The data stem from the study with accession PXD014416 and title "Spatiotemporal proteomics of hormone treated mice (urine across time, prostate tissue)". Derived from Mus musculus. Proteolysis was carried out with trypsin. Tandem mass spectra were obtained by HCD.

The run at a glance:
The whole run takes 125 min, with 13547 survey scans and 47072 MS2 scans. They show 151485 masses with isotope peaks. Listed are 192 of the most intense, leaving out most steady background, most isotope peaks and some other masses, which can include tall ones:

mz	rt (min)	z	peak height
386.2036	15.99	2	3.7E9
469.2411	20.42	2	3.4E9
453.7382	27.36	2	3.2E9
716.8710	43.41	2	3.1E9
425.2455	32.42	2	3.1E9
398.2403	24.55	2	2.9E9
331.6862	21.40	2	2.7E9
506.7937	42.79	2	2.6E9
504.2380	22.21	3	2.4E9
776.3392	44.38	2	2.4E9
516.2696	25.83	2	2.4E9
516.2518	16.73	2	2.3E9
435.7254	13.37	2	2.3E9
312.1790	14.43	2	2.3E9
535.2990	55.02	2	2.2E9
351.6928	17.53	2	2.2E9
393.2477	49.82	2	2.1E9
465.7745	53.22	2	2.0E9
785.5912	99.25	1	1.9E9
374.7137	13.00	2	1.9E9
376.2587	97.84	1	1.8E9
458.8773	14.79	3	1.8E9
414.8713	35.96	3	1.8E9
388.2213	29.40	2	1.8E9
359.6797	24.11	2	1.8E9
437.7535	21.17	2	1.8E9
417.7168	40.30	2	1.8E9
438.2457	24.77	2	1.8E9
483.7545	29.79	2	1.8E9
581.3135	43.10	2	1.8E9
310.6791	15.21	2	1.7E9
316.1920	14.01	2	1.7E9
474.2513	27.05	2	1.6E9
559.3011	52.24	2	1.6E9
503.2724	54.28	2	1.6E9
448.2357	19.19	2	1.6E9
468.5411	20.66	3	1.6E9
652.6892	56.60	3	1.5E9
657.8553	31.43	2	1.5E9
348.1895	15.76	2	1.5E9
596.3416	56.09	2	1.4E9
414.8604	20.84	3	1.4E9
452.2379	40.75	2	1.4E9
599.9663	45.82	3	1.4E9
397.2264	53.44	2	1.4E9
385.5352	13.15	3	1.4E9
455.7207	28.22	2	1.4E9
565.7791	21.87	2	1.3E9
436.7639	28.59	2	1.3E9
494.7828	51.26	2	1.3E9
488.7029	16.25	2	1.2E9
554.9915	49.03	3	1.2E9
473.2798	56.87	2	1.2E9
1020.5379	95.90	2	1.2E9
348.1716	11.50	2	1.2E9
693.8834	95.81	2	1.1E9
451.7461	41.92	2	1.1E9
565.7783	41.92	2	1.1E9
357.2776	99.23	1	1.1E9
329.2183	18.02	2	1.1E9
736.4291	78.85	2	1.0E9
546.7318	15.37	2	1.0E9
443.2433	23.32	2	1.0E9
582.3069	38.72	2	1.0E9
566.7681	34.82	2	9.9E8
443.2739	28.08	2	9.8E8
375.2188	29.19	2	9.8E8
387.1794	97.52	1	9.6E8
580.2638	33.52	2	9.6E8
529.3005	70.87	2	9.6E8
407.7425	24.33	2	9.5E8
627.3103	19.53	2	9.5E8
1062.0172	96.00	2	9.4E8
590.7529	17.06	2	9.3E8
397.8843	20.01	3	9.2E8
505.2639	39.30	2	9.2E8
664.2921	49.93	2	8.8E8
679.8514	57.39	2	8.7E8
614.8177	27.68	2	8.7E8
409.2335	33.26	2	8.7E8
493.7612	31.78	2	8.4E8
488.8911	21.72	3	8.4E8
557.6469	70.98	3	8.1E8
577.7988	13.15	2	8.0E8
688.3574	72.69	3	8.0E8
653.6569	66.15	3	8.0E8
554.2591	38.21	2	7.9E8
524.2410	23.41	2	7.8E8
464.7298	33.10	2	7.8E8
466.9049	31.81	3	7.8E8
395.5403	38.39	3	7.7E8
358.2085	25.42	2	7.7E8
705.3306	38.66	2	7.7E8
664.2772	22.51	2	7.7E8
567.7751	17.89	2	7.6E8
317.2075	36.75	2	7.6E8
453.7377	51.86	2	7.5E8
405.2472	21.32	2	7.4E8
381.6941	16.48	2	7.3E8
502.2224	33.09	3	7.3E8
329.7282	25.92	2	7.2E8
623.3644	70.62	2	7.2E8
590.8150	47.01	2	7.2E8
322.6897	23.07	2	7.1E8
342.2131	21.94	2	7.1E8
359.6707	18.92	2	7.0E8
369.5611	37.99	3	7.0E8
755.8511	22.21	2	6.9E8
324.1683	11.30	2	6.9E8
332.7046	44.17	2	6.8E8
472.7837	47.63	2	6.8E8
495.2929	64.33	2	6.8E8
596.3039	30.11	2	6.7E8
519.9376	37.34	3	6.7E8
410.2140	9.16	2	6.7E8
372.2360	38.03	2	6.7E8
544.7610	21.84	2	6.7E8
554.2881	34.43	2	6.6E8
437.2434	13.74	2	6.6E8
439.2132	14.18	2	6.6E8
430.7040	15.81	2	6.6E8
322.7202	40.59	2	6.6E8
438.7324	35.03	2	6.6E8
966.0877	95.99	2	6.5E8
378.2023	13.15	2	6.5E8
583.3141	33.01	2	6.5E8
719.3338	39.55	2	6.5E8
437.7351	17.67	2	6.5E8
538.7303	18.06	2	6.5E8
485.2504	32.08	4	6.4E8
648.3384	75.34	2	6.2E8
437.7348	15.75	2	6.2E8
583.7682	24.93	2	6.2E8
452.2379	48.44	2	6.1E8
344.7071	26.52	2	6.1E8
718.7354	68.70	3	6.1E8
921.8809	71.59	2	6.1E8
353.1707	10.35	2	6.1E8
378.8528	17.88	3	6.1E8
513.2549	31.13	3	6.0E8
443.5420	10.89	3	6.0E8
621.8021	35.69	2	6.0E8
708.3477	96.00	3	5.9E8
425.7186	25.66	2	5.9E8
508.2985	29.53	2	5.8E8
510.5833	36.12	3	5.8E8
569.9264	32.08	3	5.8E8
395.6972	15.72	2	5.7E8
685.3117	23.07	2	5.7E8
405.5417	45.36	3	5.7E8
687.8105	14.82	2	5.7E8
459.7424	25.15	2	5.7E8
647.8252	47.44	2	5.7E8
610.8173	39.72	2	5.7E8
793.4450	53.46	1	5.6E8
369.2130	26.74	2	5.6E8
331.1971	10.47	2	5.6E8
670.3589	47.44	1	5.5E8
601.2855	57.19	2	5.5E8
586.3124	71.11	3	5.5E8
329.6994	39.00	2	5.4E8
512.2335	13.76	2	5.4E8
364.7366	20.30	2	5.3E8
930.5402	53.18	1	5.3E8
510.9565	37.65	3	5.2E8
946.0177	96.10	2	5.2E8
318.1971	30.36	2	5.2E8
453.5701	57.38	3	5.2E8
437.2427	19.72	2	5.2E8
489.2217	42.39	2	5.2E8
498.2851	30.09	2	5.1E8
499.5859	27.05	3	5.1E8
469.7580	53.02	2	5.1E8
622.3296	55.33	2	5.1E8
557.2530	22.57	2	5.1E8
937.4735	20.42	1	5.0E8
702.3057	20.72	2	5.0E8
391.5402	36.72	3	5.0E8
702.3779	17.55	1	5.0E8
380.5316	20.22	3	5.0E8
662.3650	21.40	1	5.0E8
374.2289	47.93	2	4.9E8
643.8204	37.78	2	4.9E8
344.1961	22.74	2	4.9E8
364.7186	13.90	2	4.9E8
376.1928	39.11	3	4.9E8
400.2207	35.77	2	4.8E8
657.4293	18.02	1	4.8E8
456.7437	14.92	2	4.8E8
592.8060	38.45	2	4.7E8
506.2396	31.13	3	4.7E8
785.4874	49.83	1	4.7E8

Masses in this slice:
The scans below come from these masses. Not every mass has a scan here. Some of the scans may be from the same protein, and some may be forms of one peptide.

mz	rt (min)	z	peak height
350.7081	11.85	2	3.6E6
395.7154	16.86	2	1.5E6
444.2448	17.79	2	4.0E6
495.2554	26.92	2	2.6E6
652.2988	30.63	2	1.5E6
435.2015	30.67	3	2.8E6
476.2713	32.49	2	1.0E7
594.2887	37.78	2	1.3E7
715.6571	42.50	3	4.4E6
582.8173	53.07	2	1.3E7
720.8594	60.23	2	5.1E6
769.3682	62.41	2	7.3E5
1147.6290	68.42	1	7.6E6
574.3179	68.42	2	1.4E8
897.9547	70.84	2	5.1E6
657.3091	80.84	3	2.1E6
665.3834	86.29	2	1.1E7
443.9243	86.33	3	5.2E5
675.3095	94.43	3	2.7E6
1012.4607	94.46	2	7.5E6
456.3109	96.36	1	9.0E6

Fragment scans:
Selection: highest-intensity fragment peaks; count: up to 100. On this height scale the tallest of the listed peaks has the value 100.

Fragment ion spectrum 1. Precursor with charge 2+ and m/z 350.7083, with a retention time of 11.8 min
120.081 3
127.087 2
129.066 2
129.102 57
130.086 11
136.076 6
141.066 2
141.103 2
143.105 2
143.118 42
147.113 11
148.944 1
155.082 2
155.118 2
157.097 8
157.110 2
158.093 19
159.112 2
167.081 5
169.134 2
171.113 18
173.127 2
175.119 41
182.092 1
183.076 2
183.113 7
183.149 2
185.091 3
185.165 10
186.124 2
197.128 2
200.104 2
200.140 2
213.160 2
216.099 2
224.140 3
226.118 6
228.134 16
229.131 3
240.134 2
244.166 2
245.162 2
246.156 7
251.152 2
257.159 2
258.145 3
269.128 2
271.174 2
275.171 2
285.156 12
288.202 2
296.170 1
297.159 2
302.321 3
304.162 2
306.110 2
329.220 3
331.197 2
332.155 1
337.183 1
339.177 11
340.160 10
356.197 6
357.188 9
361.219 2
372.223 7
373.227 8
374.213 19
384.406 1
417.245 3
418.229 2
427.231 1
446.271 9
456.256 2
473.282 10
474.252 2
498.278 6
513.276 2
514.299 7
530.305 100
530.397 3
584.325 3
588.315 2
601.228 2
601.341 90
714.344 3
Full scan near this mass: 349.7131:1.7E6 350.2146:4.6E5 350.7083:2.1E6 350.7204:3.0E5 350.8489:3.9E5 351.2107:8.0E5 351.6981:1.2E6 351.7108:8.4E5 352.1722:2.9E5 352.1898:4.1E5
Peptide call: VAGVQAR
Conf.: very high
Source protein: Tensin-1 (Tns1, E9Q0S6)
Annotated peaks: 129.07 = internal AG, 129.10 = internal GV-CO, 143.12 = a2+, 157.10 = internal GV, 157.11 = y1-H2O+, 158.09 = y1-NH3+, 171.11 = b2+, 175.12 = y1+, 200.10 = internal QA, 200.14 = a3+, 228.13 = b3+, 229.13 = y2-NH3+, 246.16 = y2+, 285.16 = internal GVQ, 357.19 = y3-NH3+, 374.21 = y3+, 456.26 = y4-NH3+, 473.28 = y4+, 513.28 = y5-NH3+, 530.31 = y5+, 601.34 = y6+

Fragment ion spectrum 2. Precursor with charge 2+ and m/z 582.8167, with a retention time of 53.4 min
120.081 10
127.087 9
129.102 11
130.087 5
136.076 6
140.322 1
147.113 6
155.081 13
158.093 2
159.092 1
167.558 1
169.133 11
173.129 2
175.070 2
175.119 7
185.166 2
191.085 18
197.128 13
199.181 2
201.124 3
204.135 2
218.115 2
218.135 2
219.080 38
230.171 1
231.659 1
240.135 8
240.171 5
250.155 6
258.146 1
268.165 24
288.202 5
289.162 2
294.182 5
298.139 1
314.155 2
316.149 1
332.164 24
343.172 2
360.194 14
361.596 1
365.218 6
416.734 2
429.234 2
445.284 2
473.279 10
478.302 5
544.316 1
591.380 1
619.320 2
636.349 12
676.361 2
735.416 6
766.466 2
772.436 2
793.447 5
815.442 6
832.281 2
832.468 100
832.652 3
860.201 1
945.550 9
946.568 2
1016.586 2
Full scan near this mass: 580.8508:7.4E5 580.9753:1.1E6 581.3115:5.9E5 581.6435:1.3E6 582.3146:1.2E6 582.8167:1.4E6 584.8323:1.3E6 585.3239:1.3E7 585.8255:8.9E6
Peptide call: M[+15.9949]ALKQISSNR picked at isotope +1
Conf.: high
Source protein: S-formylglutathione hydrolase (Esd, Q9R0P3)
Annotated peaks: 155.08 = b2-CH4SO+, 158.09 = y1-NH3+, 173.13 = internal IS-CO, 175.07 = internal SS, 175.12 = y1+, 191.09 = a2+, 201.12 = internal IS, 219.08 = b2+, 268.17 = b3-CH4SO+, 289.16 = y2+, 314.16 = b3-H2O+, 332.16 = b3+, 416.73 = y7++, 429.23 = b8-H2O++, 473.28 = y8++, 815.44 = y7-NH3+, 832.47 = y7+, 945.55 = y8+, 1016.59 = y9+

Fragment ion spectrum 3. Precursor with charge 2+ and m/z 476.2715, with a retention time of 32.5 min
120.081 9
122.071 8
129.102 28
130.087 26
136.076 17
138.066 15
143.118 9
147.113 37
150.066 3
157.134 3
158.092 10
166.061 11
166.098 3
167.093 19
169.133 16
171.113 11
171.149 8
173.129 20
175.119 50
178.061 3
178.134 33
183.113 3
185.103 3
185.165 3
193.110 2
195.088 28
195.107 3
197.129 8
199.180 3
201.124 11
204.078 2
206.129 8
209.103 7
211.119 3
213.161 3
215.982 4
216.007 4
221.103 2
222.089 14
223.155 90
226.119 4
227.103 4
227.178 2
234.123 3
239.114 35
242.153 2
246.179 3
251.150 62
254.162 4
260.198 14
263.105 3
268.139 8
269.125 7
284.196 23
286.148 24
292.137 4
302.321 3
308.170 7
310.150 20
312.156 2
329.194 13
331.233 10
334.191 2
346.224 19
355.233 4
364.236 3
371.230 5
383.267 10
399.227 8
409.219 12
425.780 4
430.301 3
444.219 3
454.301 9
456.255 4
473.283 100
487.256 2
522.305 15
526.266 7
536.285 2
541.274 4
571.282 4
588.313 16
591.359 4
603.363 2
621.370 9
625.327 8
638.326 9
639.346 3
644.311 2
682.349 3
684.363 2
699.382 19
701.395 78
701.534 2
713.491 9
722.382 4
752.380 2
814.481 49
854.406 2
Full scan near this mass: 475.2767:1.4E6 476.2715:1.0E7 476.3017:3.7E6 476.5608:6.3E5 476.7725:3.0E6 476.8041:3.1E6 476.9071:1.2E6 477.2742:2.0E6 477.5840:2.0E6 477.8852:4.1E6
Peptide call: HLLDGIQR
Conf.: very high
Source protein: Cysteine sulfinic acid decarboxylase (Csad, Q9DBE0)
Annotated peaks: 143.12 = internal GI-CO, 158.09 = y1-NH3+, 171.11 = internal GI, 175.12 = y1+, 199.18 = internal LL-CO, 223.16 = a2+, 227.18 = internal LL, 242.15 = internal IQ, 251.15 = b2+, 286.15 = y2-NH3+, 346.22 = b3-H2O+, 364.24 = b3+, 399.23 = y7-NH3++, 456.26 = y4-NH3+, 473.28 = y4+, 536.29 = b5+, 571.28 = y5-NH3+, 588.31 = y5+, 684.36 = y6-NH3+, 701.40 = y6+, 814.48 = y7+

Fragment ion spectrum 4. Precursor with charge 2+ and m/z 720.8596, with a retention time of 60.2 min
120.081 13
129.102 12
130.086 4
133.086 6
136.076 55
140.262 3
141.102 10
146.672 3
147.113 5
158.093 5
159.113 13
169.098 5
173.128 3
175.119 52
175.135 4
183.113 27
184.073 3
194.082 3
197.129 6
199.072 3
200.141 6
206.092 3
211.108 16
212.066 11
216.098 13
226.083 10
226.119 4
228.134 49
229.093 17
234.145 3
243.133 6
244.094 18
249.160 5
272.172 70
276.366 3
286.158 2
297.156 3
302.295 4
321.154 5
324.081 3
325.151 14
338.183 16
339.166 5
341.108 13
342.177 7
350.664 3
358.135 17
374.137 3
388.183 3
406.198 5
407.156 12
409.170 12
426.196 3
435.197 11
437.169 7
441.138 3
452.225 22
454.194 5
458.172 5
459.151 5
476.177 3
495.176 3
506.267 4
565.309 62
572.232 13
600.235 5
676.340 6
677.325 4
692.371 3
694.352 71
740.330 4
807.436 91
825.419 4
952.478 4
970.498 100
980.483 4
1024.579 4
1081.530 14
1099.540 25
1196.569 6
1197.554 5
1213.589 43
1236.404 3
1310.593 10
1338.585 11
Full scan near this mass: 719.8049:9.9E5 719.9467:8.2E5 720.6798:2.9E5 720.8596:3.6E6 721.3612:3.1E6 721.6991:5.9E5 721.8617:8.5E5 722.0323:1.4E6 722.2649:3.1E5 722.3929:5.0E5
Peptide call: LNNEYLELNYR
Conf.: very high
Source protein: Neprilysin (Mme, Q61391)
Annotated peaks: 136.08 = imm Y, 158.09 = y1-NH3+, 175.12 = y1+, 200.14 = a2+, 211.11 = b2-NH3+, 216.10 = internal NE-CO, 226.08 = internal NE-H2O, 228.13 = b2+, 229.09 = internal NN, 243.13 = internal LE, 244.09 = internal NE, 321.15 = y2-NH3+, 325.15 = b3-NH3+, 338.18 = y2+, 339.17 = y5-NH3++, 342.18 = b3+, 358.14 = internal NNE, 388.18 = internal EYL-H2O, 406.20 = internal EYL, 407.16 = internal NEY, 435.20 = y3-NH3+, 452.23 = y3+, 454.19 = b4-NH3+, 565.31 = y4+, 676.34 = y5-H2O+, 677.33 = y5-NH3+, 694.35 = y5+, 807.44 = y6+, 970.50 = y7+, 1081.53 = y8-H2O+, 1099.54 = y8+, 1213.59 = y9+, 1310.59 = y10-NH3+

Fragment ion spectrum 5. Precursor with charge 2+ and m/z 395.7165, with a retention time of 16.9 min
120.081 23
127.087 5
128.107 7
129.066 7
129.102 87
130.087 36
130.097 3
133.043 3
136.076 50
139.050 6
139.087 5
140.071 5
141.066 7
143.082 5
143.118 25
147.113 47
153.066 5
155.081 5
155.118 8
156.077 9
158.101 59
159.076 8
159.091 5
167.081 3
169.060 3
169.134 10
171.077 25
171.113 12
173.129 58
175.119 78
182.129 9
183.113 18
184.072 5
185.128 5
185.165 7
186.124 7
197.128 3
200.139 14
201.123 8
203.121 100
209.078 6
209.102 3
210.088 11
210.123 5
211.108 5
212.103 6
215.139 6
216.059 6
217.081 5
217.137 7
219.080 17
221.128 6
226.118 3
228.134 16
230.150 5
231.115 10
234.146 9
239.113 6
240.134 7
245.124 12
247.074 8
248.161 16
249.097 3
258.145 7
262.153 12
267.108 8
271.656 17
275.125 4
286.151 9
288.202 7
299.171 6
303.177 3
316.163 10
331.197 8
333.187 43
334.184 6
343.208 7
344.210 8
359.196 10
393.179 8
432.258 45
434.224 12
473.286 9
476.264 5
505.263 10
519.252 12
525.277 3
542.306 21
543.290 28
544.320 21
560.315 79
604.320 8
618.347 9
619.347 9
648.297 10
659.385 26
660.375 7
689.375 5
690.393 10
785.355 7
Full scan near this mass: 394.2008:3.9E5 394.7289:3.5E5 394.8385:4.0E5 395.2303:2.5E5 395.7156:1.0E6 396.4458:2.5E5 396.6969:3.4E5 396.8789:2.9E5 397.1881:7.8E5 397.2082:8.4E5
Peptide call: MVQVASR
Conf.: very high
Source protein: Xanthine dehydrogenase/oxidase (Xdh, Q00519)
Annotated peaks: 175.12 = y1+, 203.12 = a2+, 231.12 = b2+, 240.13 = internal VAS-H2O, 245.12 = y2-NH3+, 258.15 = internal VAS, 262.15 = y2+, 271.66 = y5-H2O++, 299.17 = internal QVA, 316.16 = y3-NH3+, 333.19 = y3+, 432.26 = y4+, 542.31 = y5-H2O+, 543.29 = y5-NH3+, 560.32 = y5+, 659.39 = y6+

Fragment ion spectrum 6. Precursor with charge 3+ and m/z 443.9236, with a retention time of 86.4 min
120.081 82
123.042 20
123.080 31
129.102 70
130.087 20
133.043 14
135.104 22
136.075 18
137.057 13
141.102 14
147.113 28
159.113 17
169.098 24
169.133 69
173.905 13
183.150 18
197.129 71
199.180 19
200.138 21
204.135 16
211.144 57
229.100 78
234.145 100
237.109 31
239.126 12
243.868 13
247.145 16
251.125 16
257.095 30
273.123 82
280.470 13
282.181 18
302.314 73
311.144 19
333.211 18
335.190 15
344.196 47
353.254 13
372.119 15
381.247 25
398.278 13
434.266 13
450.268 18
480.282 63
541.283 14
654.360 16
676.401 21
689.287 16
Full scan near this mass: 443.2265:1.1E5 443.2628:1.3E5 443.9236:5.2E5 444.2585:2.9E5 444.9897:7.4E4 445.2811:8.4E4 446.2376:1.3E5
Peptide call: APLVC[+57.0215]LPVFVSK
Conf.: very high
Source protein: Ester hydrolase C11orf54 homolog (Q91V76)
Annotated peaks: 120.08 = imm F, 129.10 = y1-H2O+, 130.09 = y1-NH3+, 133.04 = imm C(cam), 141.10 = a2+, 147.11 = y1+, 169.10 = b2+, 234.15 = y2+, 282.18 = b3+, 333.21 = y3+, 344.20 = internal PVF, 353.25 = a4+, 381.25 = b4+, 480.28 = y4+, 541.28 = b5+, 654.36 = b6+, 676.40 = y6+

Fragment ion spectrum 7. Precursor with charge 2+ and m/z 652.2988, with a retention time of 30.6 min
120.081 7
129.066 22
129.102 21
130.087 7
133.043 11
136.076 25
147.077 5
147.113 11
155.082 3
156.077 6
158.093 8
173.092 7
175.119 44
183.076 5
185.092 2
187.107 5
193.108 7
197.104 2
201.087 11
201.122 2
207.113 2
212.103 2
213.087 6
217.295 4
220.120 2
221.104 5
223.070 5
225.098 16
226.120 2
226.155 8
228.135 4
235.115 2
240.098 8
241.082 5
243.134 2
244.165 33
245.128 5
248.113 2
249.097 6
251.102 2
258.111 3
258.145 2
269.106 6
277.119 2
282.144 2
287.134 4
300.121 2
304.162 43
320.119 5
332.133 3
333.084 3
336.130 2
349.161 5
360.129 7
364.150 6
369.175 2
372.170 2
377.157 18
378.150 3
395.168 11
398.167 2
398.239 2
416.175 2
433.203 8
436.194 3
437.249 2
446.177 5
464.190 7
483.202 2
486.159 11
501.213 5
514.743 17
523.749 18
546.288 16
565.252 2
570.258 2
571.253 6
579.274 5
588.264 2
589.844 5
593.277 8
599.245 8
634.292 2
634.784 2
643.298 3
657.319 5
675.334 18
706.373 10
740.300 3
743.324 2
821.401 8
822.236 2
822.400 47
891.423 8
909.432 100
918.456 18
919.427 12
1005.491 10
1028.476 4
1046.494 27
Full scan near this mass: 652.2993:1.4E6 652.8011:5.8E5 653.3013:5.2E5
Peptide call: EQHSFELEER
Conf.: very high
Source protein: Atlastin-3 (Atl3, Q91YH5)
Annotated peaks: 120.08 = imm F, 158.09 = y1-NH3+, 175.12 = y1+, 197.10 = internal HS-CO, 225.10 = internal HS, 240.10 = b2-H2O+, 241.08 = b2-NH3+, 243.13 = internal EL, 258.11 = b2+, 277.12 = internal FE, 287.13 = y2-NH3+, 304.16 = y2+, 364.15 = internal SFE, 372.17 = internal HSF, 377.16 = b3-H2O+, 395.17 = b3+, 416.18 = y3-NH3+, 433.20 = y3+, 464.19 = b4-H2O+, 501.21 = internal HSFE, 514.74 = y8-H2O++, 523.75 = y8++, 546.29 = y4+, 643.30 = prec-H2O++, 657.32 = y5-H2O+, 675.33 = y5+, 740.30 = b6-H2O+, 822.40 = y6+, 891.42 = y7-H2O+, 909.43 = y7+, 1028.48 = y8-H2O+, 1046.49 = y8+

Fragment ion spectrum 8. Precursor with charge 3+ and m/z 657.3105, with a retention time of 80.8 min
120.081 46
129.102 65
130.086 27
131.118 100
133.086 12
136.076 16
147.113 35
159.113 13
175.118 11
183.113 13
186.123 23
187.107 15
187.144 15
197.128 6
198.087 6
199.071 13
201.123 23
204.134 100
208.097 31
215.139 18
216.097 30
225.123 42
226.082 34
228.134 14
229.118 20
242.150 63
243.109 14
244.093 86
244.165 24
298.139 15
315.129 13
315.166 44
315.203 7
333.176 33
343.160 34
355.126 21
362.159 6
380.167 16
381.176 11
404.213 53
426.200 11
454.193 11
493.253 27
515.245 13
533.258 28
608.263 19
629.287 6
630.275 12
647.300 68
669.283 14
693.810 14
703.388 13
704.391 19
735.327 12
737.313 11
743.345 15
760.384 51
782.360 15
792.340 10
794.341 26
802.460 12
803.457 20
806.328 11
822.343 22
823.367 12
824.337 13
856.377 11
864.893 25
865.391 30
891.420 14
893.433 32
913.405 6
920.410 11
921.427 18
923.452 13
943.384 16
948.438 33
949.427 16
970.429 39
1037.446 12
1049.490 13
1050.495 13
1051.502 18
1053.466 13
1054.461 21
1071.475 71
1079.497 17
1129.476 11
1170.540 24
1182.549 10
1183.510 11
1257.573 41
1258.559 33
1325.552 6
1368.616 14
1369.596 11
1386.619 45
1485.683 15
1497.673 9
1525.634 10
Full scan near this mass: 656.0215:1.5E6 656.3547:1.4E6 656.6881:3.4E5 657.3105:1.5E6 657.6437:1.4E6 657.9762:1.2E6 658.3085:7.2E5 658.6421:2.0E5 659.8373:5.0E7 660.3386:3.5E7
Peptide call: ENLQVFEFQLSPEDM[+15.9949]K
Conf.: high
Source protein: a variant or close relative of Aldo-keto reductase family 1 member C13 (Akr1c13, Q8VC28)
Annotated peaks: 120.08 = imm F, 129.10 = y1-H2O+, 130.09 = y1-NH3+, 147.11 = y1+, 216.10 = a2+, 226.08 = b2-H2O+, 244.09 = b2+, 693.81 = y11++, 743.35 = y12++, 1368.62 = y11-H2O+, 1369.60 = y11-NH3+, 1386.62 = y11+, 1485.68 = y12+

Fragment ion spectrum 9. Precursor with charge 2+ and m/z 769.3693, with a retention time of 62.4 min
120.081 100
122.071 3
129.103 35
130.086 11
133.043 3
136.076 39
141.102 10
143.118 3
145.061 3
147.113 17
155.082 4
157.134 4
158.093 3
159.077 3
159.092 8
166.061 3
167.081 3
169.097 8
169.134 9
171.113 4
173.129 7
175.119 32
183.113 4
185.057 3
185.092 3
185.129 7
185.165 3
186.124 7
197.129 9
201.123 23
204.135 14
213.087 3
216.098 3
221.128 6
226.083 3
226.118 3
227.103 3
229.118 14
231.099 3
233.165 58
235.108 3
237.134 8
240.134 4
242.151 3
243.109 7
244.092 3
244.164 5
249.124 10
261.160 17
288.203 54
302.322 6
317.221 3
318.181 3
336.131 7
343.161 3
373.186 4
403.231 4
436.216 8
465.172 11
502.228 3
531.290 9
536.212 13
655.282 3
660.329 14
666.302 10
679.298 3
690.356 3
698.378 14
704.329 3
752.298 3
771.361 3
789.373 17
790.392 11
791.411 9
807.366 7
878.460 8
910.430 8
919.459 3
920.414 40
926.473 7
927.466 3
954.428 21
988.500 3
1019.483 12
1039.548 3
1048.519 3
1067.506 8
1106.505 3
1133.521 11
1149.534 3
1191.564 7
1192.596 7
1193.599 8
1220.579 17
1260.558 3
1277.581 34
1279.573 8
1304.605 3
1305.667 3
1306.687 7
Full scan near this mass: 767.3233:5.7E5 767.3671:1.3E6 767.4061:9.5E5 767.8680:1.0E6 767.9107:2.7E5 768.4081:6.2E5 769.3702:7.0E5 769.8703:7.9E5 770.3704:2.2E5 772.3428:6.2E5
Peptide call: FLGSNVMEEQDLR
Conf.: very high
Source protein: Ankyrin repeat and SAM domain-containing protein 1A (Anks1a, P59672)
Annotated peaks: 120.08 = imm F, 143.12 = internal LG-CO, 145.06 = internal GS, 158.09 = y1-NH3+, 171.11 = internal LG, 175.12 = y1+, 201.12 = internal DL-CO, 216.10 = internal QD-CO, 229.12 = internal DL, 233.17 = a2+, 244.09 = internal QD, 261.16 = b2+, 288.20 = y2+, 318.18 = b3+, 403.23 = y3+, 502.23 = b5-NH3+, 531.29 = y4+, 660.33 = y5+, 771.36 = y6-H2O+, 789.37 = y6+, 920.41 = y7+, 1019.48 = y8+, 1133.52 = y9+, 1260.56 = y11-NH3+, 1277.58 = y11+

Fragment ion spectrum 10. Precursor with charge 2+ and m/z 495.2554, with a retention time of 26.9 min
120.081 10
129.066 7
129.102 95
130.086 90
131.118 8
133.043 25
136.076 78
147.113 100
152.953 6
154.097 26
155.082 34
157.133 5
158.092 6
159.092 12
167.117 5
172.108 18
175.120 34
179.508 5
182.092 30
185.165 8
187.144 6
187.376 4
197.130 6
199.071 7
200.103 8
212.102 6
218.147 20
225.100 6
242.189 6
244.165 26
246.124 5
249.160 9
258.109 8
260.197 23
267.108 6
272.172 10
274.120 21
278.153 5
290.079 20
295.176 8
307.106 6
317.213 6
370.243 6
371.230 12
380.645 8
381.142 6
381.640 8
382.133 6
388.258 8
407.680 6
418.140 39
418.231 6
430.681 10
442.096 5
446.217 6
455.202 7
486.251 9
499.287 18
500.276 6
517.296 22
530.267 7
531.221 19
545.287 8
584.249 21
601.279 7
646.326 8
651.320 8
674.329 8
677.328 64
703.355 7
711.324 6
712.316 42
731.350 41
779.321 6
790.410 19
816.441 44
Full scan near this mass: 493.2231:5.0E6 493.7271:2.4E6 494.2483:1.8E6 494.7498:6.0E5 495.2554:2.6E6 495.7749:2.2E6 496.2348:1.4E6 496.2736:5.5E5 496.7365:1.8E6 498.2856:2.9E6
Peptide call: QALC[+57.0215]EQLK
Conf.: very high
Source protein: E3 UFM1-protein ligase 1 (Ufl1, Q8CCJ3)
Annotated peaks: 129.10 = y1-H2O+, 130.09 = y1-NH3+, 133.04 = imm C(cam), 147.11 = y1+, 172.11 = a2+, 182.09 = b2-H2O+, 200.10 = b2+, 260.20 = y2+, 295.18 = b3-H2O+, 370.24 = y3-H2O+, 371.23 = y3-NH3+, 388.26 = y3+, 418.14 = internal C[+57.0215]EQ, 455.20 = b4-H2O+, 486.25 = prec-H2O++, 499.29 = y4-H2O+, 500.28 = y4-NH3+, 517.30 = y4+, 531.22 = internal LC[+57.0215]EQ, 584.25 = b5-H2O+, 677.33 = y5+, 790.41 = y6+

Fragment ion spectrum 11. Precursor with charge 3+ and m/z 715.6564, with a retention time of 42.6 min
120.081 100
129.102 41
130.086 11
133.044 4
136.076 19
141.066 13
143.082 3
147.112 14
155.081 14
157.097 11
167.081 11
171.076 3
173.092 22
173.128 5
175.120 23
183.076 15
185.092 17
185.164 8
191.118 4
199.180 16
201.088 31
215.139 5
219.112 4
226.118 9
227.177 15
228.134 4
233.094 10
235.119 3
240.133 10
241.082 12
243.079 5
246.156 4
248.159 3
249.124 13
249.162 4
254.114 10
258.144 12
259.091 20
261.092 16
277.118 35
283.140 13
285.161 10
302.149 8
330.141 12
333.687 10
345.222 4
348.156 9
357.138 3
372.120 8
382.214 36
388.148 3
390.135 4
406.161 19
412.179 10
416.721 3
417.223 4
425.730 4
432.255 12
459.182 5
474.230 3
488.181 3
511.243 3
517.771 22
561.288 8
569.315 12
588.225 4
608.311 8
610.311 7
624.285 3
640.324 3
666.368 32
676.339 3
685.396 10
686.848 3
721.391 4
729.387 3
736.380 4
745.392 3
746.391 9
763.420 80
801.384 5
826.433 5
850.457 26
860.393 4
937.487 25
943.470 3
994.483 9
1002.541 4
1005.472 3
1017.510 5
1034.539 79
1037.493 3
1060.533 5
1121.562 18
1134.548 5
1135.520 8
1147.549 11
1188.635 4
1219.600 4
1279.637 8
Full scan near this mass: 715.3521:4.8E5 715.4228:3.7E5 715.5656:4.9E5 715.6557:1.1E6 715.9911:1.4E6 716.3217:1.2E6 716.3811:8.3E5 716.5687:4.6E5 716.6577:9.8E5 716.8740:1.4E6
Peptide call: EAFEEMEGTSPSSPPHSVAR
Conf.: very high
Source protein: Tensin-1 (Tns1, E9Q0S6)
Annotated peaks: 120.08 = imm F, 157.10 = internal SP-CO, 167.08 = internal SP-H2O, 173.09 = a2+, 175.12 = y1+, 183.08 = b2-H2O+, 185.09 = internal SP, 191.12 = internal AF-CO, 201.09 = b2+, 219.11 = internal AF, 233.09 = internal EM-CO, 235.12 = internal PH, 240.13 = internal SVA-H2O, 241.08 = internal EE-H2O, 243.08 = internal EM-H2O, 246.16 = y2+, 249.12 = internal FE-CO, 258.14 = internal SVA, 259.09 = internal EE, 261.09 = internal EM, 277.12 = internal FE, 285.16 = y5++, 330.14 = b3-H2O+, 333.69 = y6++, 345.22 = y3+, 348.16 = b3+, 372.12 = internal EEM-H2O, 382.21 = y7++, 388.15 = internal FEE-H2O, 390.14 = internal EEM, 406.16 = internal FEE, 416.72 = y8-H2O++, 425.73 = y8++, 432.26 = y4+, 517.77 = y10++, 561.29 = y11++, 569.32 = y5+, 588.23 = b5-H2O+, 640.32 = y13++, 666.37 = y6+, 746.39 = y7-NH3+, 763.42 = y7+, 850.46 = y8+, 937.49 = y9+, 1017.51 = y10-NH3+, 1034.54 = y10+, 1121.56 = y11+, 1279.64 = y13+

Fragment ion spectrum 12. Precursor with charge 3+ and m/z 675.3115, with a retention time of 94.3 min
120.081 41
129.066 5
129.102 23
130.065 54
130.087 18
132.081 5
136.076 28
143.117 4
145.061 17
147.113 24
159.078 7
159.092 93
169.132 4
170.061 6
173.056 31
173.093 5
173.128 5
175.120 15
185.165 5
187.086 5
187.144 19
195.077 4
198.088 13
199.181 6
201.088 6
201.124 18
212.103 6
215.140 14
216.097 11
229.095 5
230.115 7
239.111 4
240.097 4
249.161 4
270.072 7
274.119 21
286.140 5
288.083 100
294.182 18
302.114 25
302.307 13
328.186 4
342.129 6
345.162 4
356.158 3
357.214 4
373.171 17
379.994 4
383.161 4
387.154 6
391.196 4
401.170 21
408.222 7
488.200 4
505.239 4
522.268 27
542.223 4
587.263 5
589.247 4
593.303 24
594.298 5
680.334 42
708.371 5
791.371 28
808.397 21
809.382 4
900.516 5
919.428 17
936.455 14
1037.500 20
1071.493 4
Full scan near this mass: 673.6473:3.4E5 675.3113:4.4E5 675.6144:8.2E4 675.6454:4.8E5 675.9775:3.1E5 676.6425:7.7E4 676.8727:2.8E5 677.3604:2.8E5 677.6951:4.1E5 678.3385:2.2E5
Peptide call: DGDLVDWWTQQSANNFK
Conf.: very high
Source protein: Neprilysin (Mme, Q61391)
Annotated peaks: 120.08 = imm F, 129.10 = y1-H2O+, 130.09 = y1-NH3+, 145.06 = a2+, 147.11 = y1+, 159.08 = internal SA, 159.09 = imm W, 173.06 = b2+, 198.09 = internal QS-H2O, 212.10 = internal TQ-H2O, 216.10 = internal QS, 229.10 = internal NN, 230.12 = internal TQ, 270.07 = b3-H2O+, 274.12 = internal DW-CO, 286.14 = internal GDL, 288.08 = b3+, 294.18 = y2+, 302.11 = internal DW, 328.19 = internal DLV, 373.17 = a4+, 383.16 = b4-H2O+, 391.20 = y3-NH3+, 401.17 = b4+, 408.22 = y3+, 505.24 = y4-NH3+, 522.27 = y4+, 587.26 = internal VDWW, 593.30 = y5+, 680.33 = y6+, 791.37 = y7-NH3+, 808.40 = y7+, 919.43 = y8-NH3+, 936.46 = y8+, 1037.50 = y9+

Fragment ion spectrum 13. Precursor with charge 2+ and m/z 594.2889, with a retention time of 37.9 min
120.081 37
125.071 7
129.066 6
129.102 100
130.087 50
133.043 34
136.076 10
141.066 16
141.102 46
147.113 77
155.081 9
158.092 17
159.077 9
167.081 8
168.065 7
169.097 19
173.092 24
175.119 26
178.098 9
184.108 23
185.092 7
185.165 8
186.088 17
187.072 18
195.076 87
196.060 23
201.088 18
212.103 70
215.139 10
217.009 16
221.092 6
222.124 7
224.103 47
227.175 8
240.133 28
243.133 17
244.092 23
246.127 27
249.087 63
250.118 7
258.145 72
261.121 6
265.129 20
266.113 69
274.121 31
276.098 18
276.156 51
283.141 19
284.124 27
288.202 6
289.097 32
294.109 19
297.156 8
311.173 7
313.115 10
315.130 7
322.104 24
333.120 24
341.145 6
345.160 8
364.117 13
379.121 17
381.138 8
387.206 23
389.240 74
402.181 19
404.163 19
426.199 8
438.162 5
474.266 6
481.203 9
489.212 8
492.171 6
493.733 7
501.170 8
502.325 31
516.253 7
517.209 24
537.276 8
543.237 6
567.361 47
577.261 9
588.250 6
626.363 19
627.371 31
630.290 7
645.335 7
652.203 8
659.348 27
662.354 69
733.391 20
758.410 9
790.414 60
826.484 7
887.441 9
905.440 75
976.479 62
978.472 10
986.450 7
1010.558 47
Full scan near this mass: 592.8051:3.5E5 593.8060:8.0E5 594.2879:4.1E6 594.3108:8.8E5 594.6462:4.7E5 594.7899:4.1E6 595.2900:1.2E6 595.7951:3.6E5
Peptide call: NPADGAC[+57.0215]LLEK
Conf.: very high
Source protein: Ester hydrolase C11orf54 homolog (Q91V76)
Annotated peaks: 129.07 = internal GA, 129.10 = y1-H2O+, 130.09 = y1-NH3+, 133.04 = imm C(cam), 141.10 = internal PA-CO, 147.11 = y1+, 159.08 = internal AD-CO, 169.10 = internal PA, 184.11 = a2+, 187.07 = internal AD, 195.08 = b2-NH3+, 212.10 = b2+, 215.14 = internal LE-CO, 227.18 = internal LL, 243.13 = internal LE, 244.09 = internal ADG, 246.13 = internal C[+57.0215]L-CO, 258.15 = y2-H2O+, 265.13 = b3-H2O+, 266.11 = b3-NH3+, 274.12 = internal C[+57.0215]L, 276.16 = y2+, 283.14 = b3+, 284.12 = internal PAD, 289.10 = internal GAC[+57.0215], 315.13 = internal ADGA, 341.15 = internal PADG, 345.16 = internal AC[+57.0215]L, 381.14 = b4-NH3+, 387.21 = internal C[+57.0215]LL, 389.24 = y3+, 402.18 = internal GAC[+57.0215]L, 438.16 = b5-NH3+, 502.33 = y4+, 516.25 = internal C[+57.0215]LLE, 645.34 = y5-NH3+, 662.35 = y5+, 733.39 = y6+, 790.41 = y7+, 905.44 = y8+, 976.48 = y9+

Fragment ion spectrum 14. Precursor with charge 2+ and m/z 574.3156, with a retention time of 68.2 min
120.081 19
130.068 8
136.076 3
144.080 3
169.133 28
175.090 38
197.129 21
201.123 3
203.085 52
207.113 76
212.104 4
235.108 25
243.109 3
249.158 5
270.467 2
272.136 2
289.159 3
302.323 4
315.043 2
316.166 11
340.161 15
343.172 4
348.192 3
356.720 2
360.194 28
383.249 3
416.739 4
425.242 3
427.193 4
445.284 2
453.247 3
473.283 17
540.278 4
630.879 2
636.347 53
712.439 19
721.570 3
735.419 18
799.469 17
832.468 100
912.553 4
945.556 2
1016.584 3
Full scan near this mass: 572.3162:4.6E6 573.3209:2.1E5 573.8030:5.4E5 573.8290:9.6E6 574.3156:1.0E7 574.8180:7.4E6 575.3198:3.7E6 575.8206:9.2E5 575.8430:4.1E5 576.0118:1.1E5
Peptide call: MALKQISSNR
Conf.: high
Source protein: S-formylglutathione hydrolase (Esd, Q9R0P3)
Annotated peaks: 175.09 = a2+, 203.09 = b2+, 272.14 = y2-NH3+, 289.16 = y2+, 316.17 = b3+, 416.74 = y7++, 473.28 = y8++, 832.47 = y7+, 945.56 = y8+, 1016.58 = y9+

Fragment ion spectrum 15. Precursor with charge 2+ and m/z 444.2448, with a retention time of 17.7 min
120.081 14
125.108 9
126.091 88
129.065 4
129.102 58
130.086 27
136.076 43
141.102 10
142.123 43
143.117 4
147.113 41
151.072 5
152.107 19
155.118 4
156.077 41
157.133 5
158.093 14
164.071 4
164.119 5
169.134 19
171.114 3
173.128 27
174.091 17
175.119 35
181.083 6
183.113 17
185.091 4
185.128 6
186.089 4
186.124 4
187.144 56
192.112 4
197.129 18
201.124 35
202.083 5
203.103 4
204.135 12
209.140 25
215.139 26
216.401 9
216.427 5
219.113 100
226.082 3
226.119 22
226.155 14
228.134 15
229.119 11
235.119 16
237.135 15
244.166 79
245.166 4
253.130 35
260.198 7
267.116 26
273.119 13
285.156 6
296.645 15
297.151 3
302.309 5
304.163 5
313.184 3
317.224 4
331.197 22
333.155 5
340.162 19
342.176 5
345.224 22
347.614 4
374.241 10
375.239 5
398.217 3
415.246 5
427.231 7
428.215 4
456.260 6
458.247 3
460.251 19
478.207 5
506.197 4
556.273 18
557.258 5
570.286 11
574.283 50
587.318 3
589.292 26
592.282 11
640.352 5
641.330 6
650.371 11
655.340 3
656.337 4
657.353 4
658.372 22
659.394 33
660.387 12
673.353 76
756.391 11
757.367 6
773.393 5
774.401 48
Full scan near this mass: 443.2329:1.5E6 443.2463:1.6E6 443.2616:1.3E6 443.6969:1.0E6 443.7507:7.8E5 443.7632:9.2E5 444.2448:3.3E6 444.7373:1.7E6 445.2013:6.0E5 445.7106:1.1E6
Peptide call: LTVENSPK
Conf.: very high
Source protein: Density-regulated protein (Denr, Q9CQJ6)
Annotated peaks: 129.10 = y1-H2O+, 130.09 = y1-NH3+, 147.11 = y1+, 187.14 = a2+, 197.13 = b2-H2O+, 215.14 = b2+, 226.16 = y2-H2O+, 244.17 = y2+, 313.18 = y3-H2O+, 331.20 = y3+, 427.23 = y4-H2O+, 428.22 = y4-NH3+, 556.27 = y5-H2O+, 557.26 = y5-NH3+, 574.28 = y5+, 655.34 = y6-H2O+, 673.35 = y6+, 756.39 = y7-H2O+, 757.37 = y7-NH3+, 774.40 = y7+

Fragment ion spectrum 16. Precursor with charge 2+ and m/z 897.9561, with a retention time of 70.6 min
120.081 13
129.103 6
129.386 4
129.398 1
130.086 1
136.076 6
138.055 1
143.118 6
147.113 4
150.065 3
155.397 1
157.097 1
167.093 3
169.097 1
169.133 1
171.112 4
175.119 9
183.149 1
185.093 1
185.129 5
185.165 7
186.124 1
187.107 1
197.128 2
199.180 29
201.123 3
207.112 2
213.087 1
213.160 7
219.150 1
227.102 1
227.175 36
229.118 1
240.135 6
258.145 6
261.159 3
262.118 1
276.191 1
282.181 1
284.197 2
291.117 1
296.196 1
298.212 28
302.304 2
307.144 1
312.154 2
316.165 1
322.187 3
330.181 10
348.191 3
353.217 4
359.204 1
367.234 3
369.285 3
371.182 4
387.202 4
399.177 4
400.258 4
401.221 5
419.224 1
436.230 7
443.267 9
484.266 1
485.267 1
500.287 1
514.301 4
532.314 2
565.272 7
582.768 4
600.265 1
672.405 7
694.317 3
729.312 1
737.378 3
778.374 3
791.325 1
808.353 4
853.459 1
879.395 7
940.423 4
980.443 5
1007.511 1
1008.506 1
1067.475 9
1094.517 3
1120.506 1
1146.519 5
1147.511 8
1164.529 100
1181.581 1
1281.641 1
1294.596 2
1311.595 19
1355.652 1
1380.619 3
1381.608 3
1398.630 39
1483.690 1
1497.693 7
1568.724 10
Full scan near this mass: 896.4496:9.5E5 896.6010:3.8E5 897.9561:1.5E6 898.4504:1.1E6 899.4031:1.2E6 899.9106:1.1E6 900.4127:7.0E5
Peptide call: IIAVSFPSTANEENFR
Conf.: very high
Source protein: Tensin-1 (Tns1, E9Q0S6)
Annotated peaks: 120.08 = imm F, 143.12 = internal AV-CO, 157.10 = internal PS-CO, 169.10 = internal VS-H2O, 171.11 = internal AV, 175.12 = y1+, 185.09 = internal PS, 185.13 = internal IA, 187.11 = internal VS, 199.18 = a2+, 227.18 = b2+, 240.14 = internal AVS-H2O, 258.15 = internal AVS, 262.12 = internal NF, 284.20 = internal IAV, 298.21 = b3+, 322.19 = y2+, 436.23 = y3+, 565.27 = y4+, 582.77 = y10++, 600.27 = internal PSTANE, 694.32 = y5+, 791.33 = y6-NH3+, 808.35 = y6+, 879.40 = y7+, 980.44 = y8+, 1067.48 = y9+, 1146.52 = y10-H2O+, 1147.51 = y10-NH3+, 1164.53 = y10+, 1311.60 = y11+, 1380.62 = y12-H2O+, 1381.61 = y12-NH3+, 1398.63 = y12+, 1497.69 = y13+, 1568.72 = y14+

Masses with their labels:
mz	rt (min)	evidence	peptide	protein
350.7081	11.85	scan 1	VAGVQAR	Tns1
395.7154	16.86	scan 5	MVQVASR	Xdh
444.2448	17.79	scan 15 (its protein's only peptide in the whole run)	LTVENSPK	Denr (rests on one peptide)
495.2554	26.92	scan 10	QALC[+57.0215]EQLK	Ufl1
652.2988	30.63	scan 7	EQHSFELEER	Atl3
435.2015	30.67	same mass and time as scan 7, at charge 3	EQHSFELEER	Atl3
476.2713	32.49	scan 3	HLLDGIQR	Csad
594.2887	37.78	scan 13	NPADGAC[+57.0215]LLEK	Ester hydrolase C11orf54 homolog (Q91V76)
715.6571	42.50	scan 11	EAFEEMEGTSPSSPPHSVAR	Tns1
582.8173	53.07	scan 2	M[+15.9949]ALKQISSNR picked at isotope +1	Esd
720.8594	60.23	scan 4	LNNEYLELNYR	Mme
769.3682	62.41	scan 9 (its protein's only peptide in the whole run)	FLGSNVMEEQDLR	Anks1a (rests on one peptide)
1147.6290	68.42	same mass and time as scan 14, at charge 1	MALKQISSNR	Esd
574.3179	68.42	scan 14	MALKQISSNR	Esd
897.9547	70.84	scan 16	IIAVSFPSTANEENFR	Tns1
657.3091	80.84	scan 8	ENLQVFEFQLSPEDM[+15.9949]K	a variant or close relative of Akr1c13
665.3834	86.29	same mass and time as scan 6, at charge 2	APLVC[+57.0215]LPVFVSK	Ester hydrolase C11orf54 homolog (Q91V76)
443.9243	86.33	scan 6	APLVC[+57.0215]LPVFVSK	Ester hydrolase C11orf54 homolog (Q91V76)
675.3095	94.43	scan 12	DGDLVDWWTQQSANNFK	Mme
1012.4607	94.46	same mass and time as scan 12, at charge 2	DGDLVDWWTQQSANNFK	Mme
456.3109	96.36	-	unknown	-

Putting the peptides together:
- Scans 1, 11 and 16: 3 peptides of Tensin-1 (Tns1, E9Q0S6). These scans cover residues 193-208, 1031-1037 and 1106-1125 of its 1888 residues.
- Scans 4 and 12: 2 peptides of Neprilysin (Mme, Q61391). These scans cover residues 493-503 and 600-616 of its 750 residues.
- Scans 6 and 13: 2 peptides of Ester hydrolase C11orf54 homolog (Q91V76). These scans cover residues 134-144 and 245-256 of its 315 residues.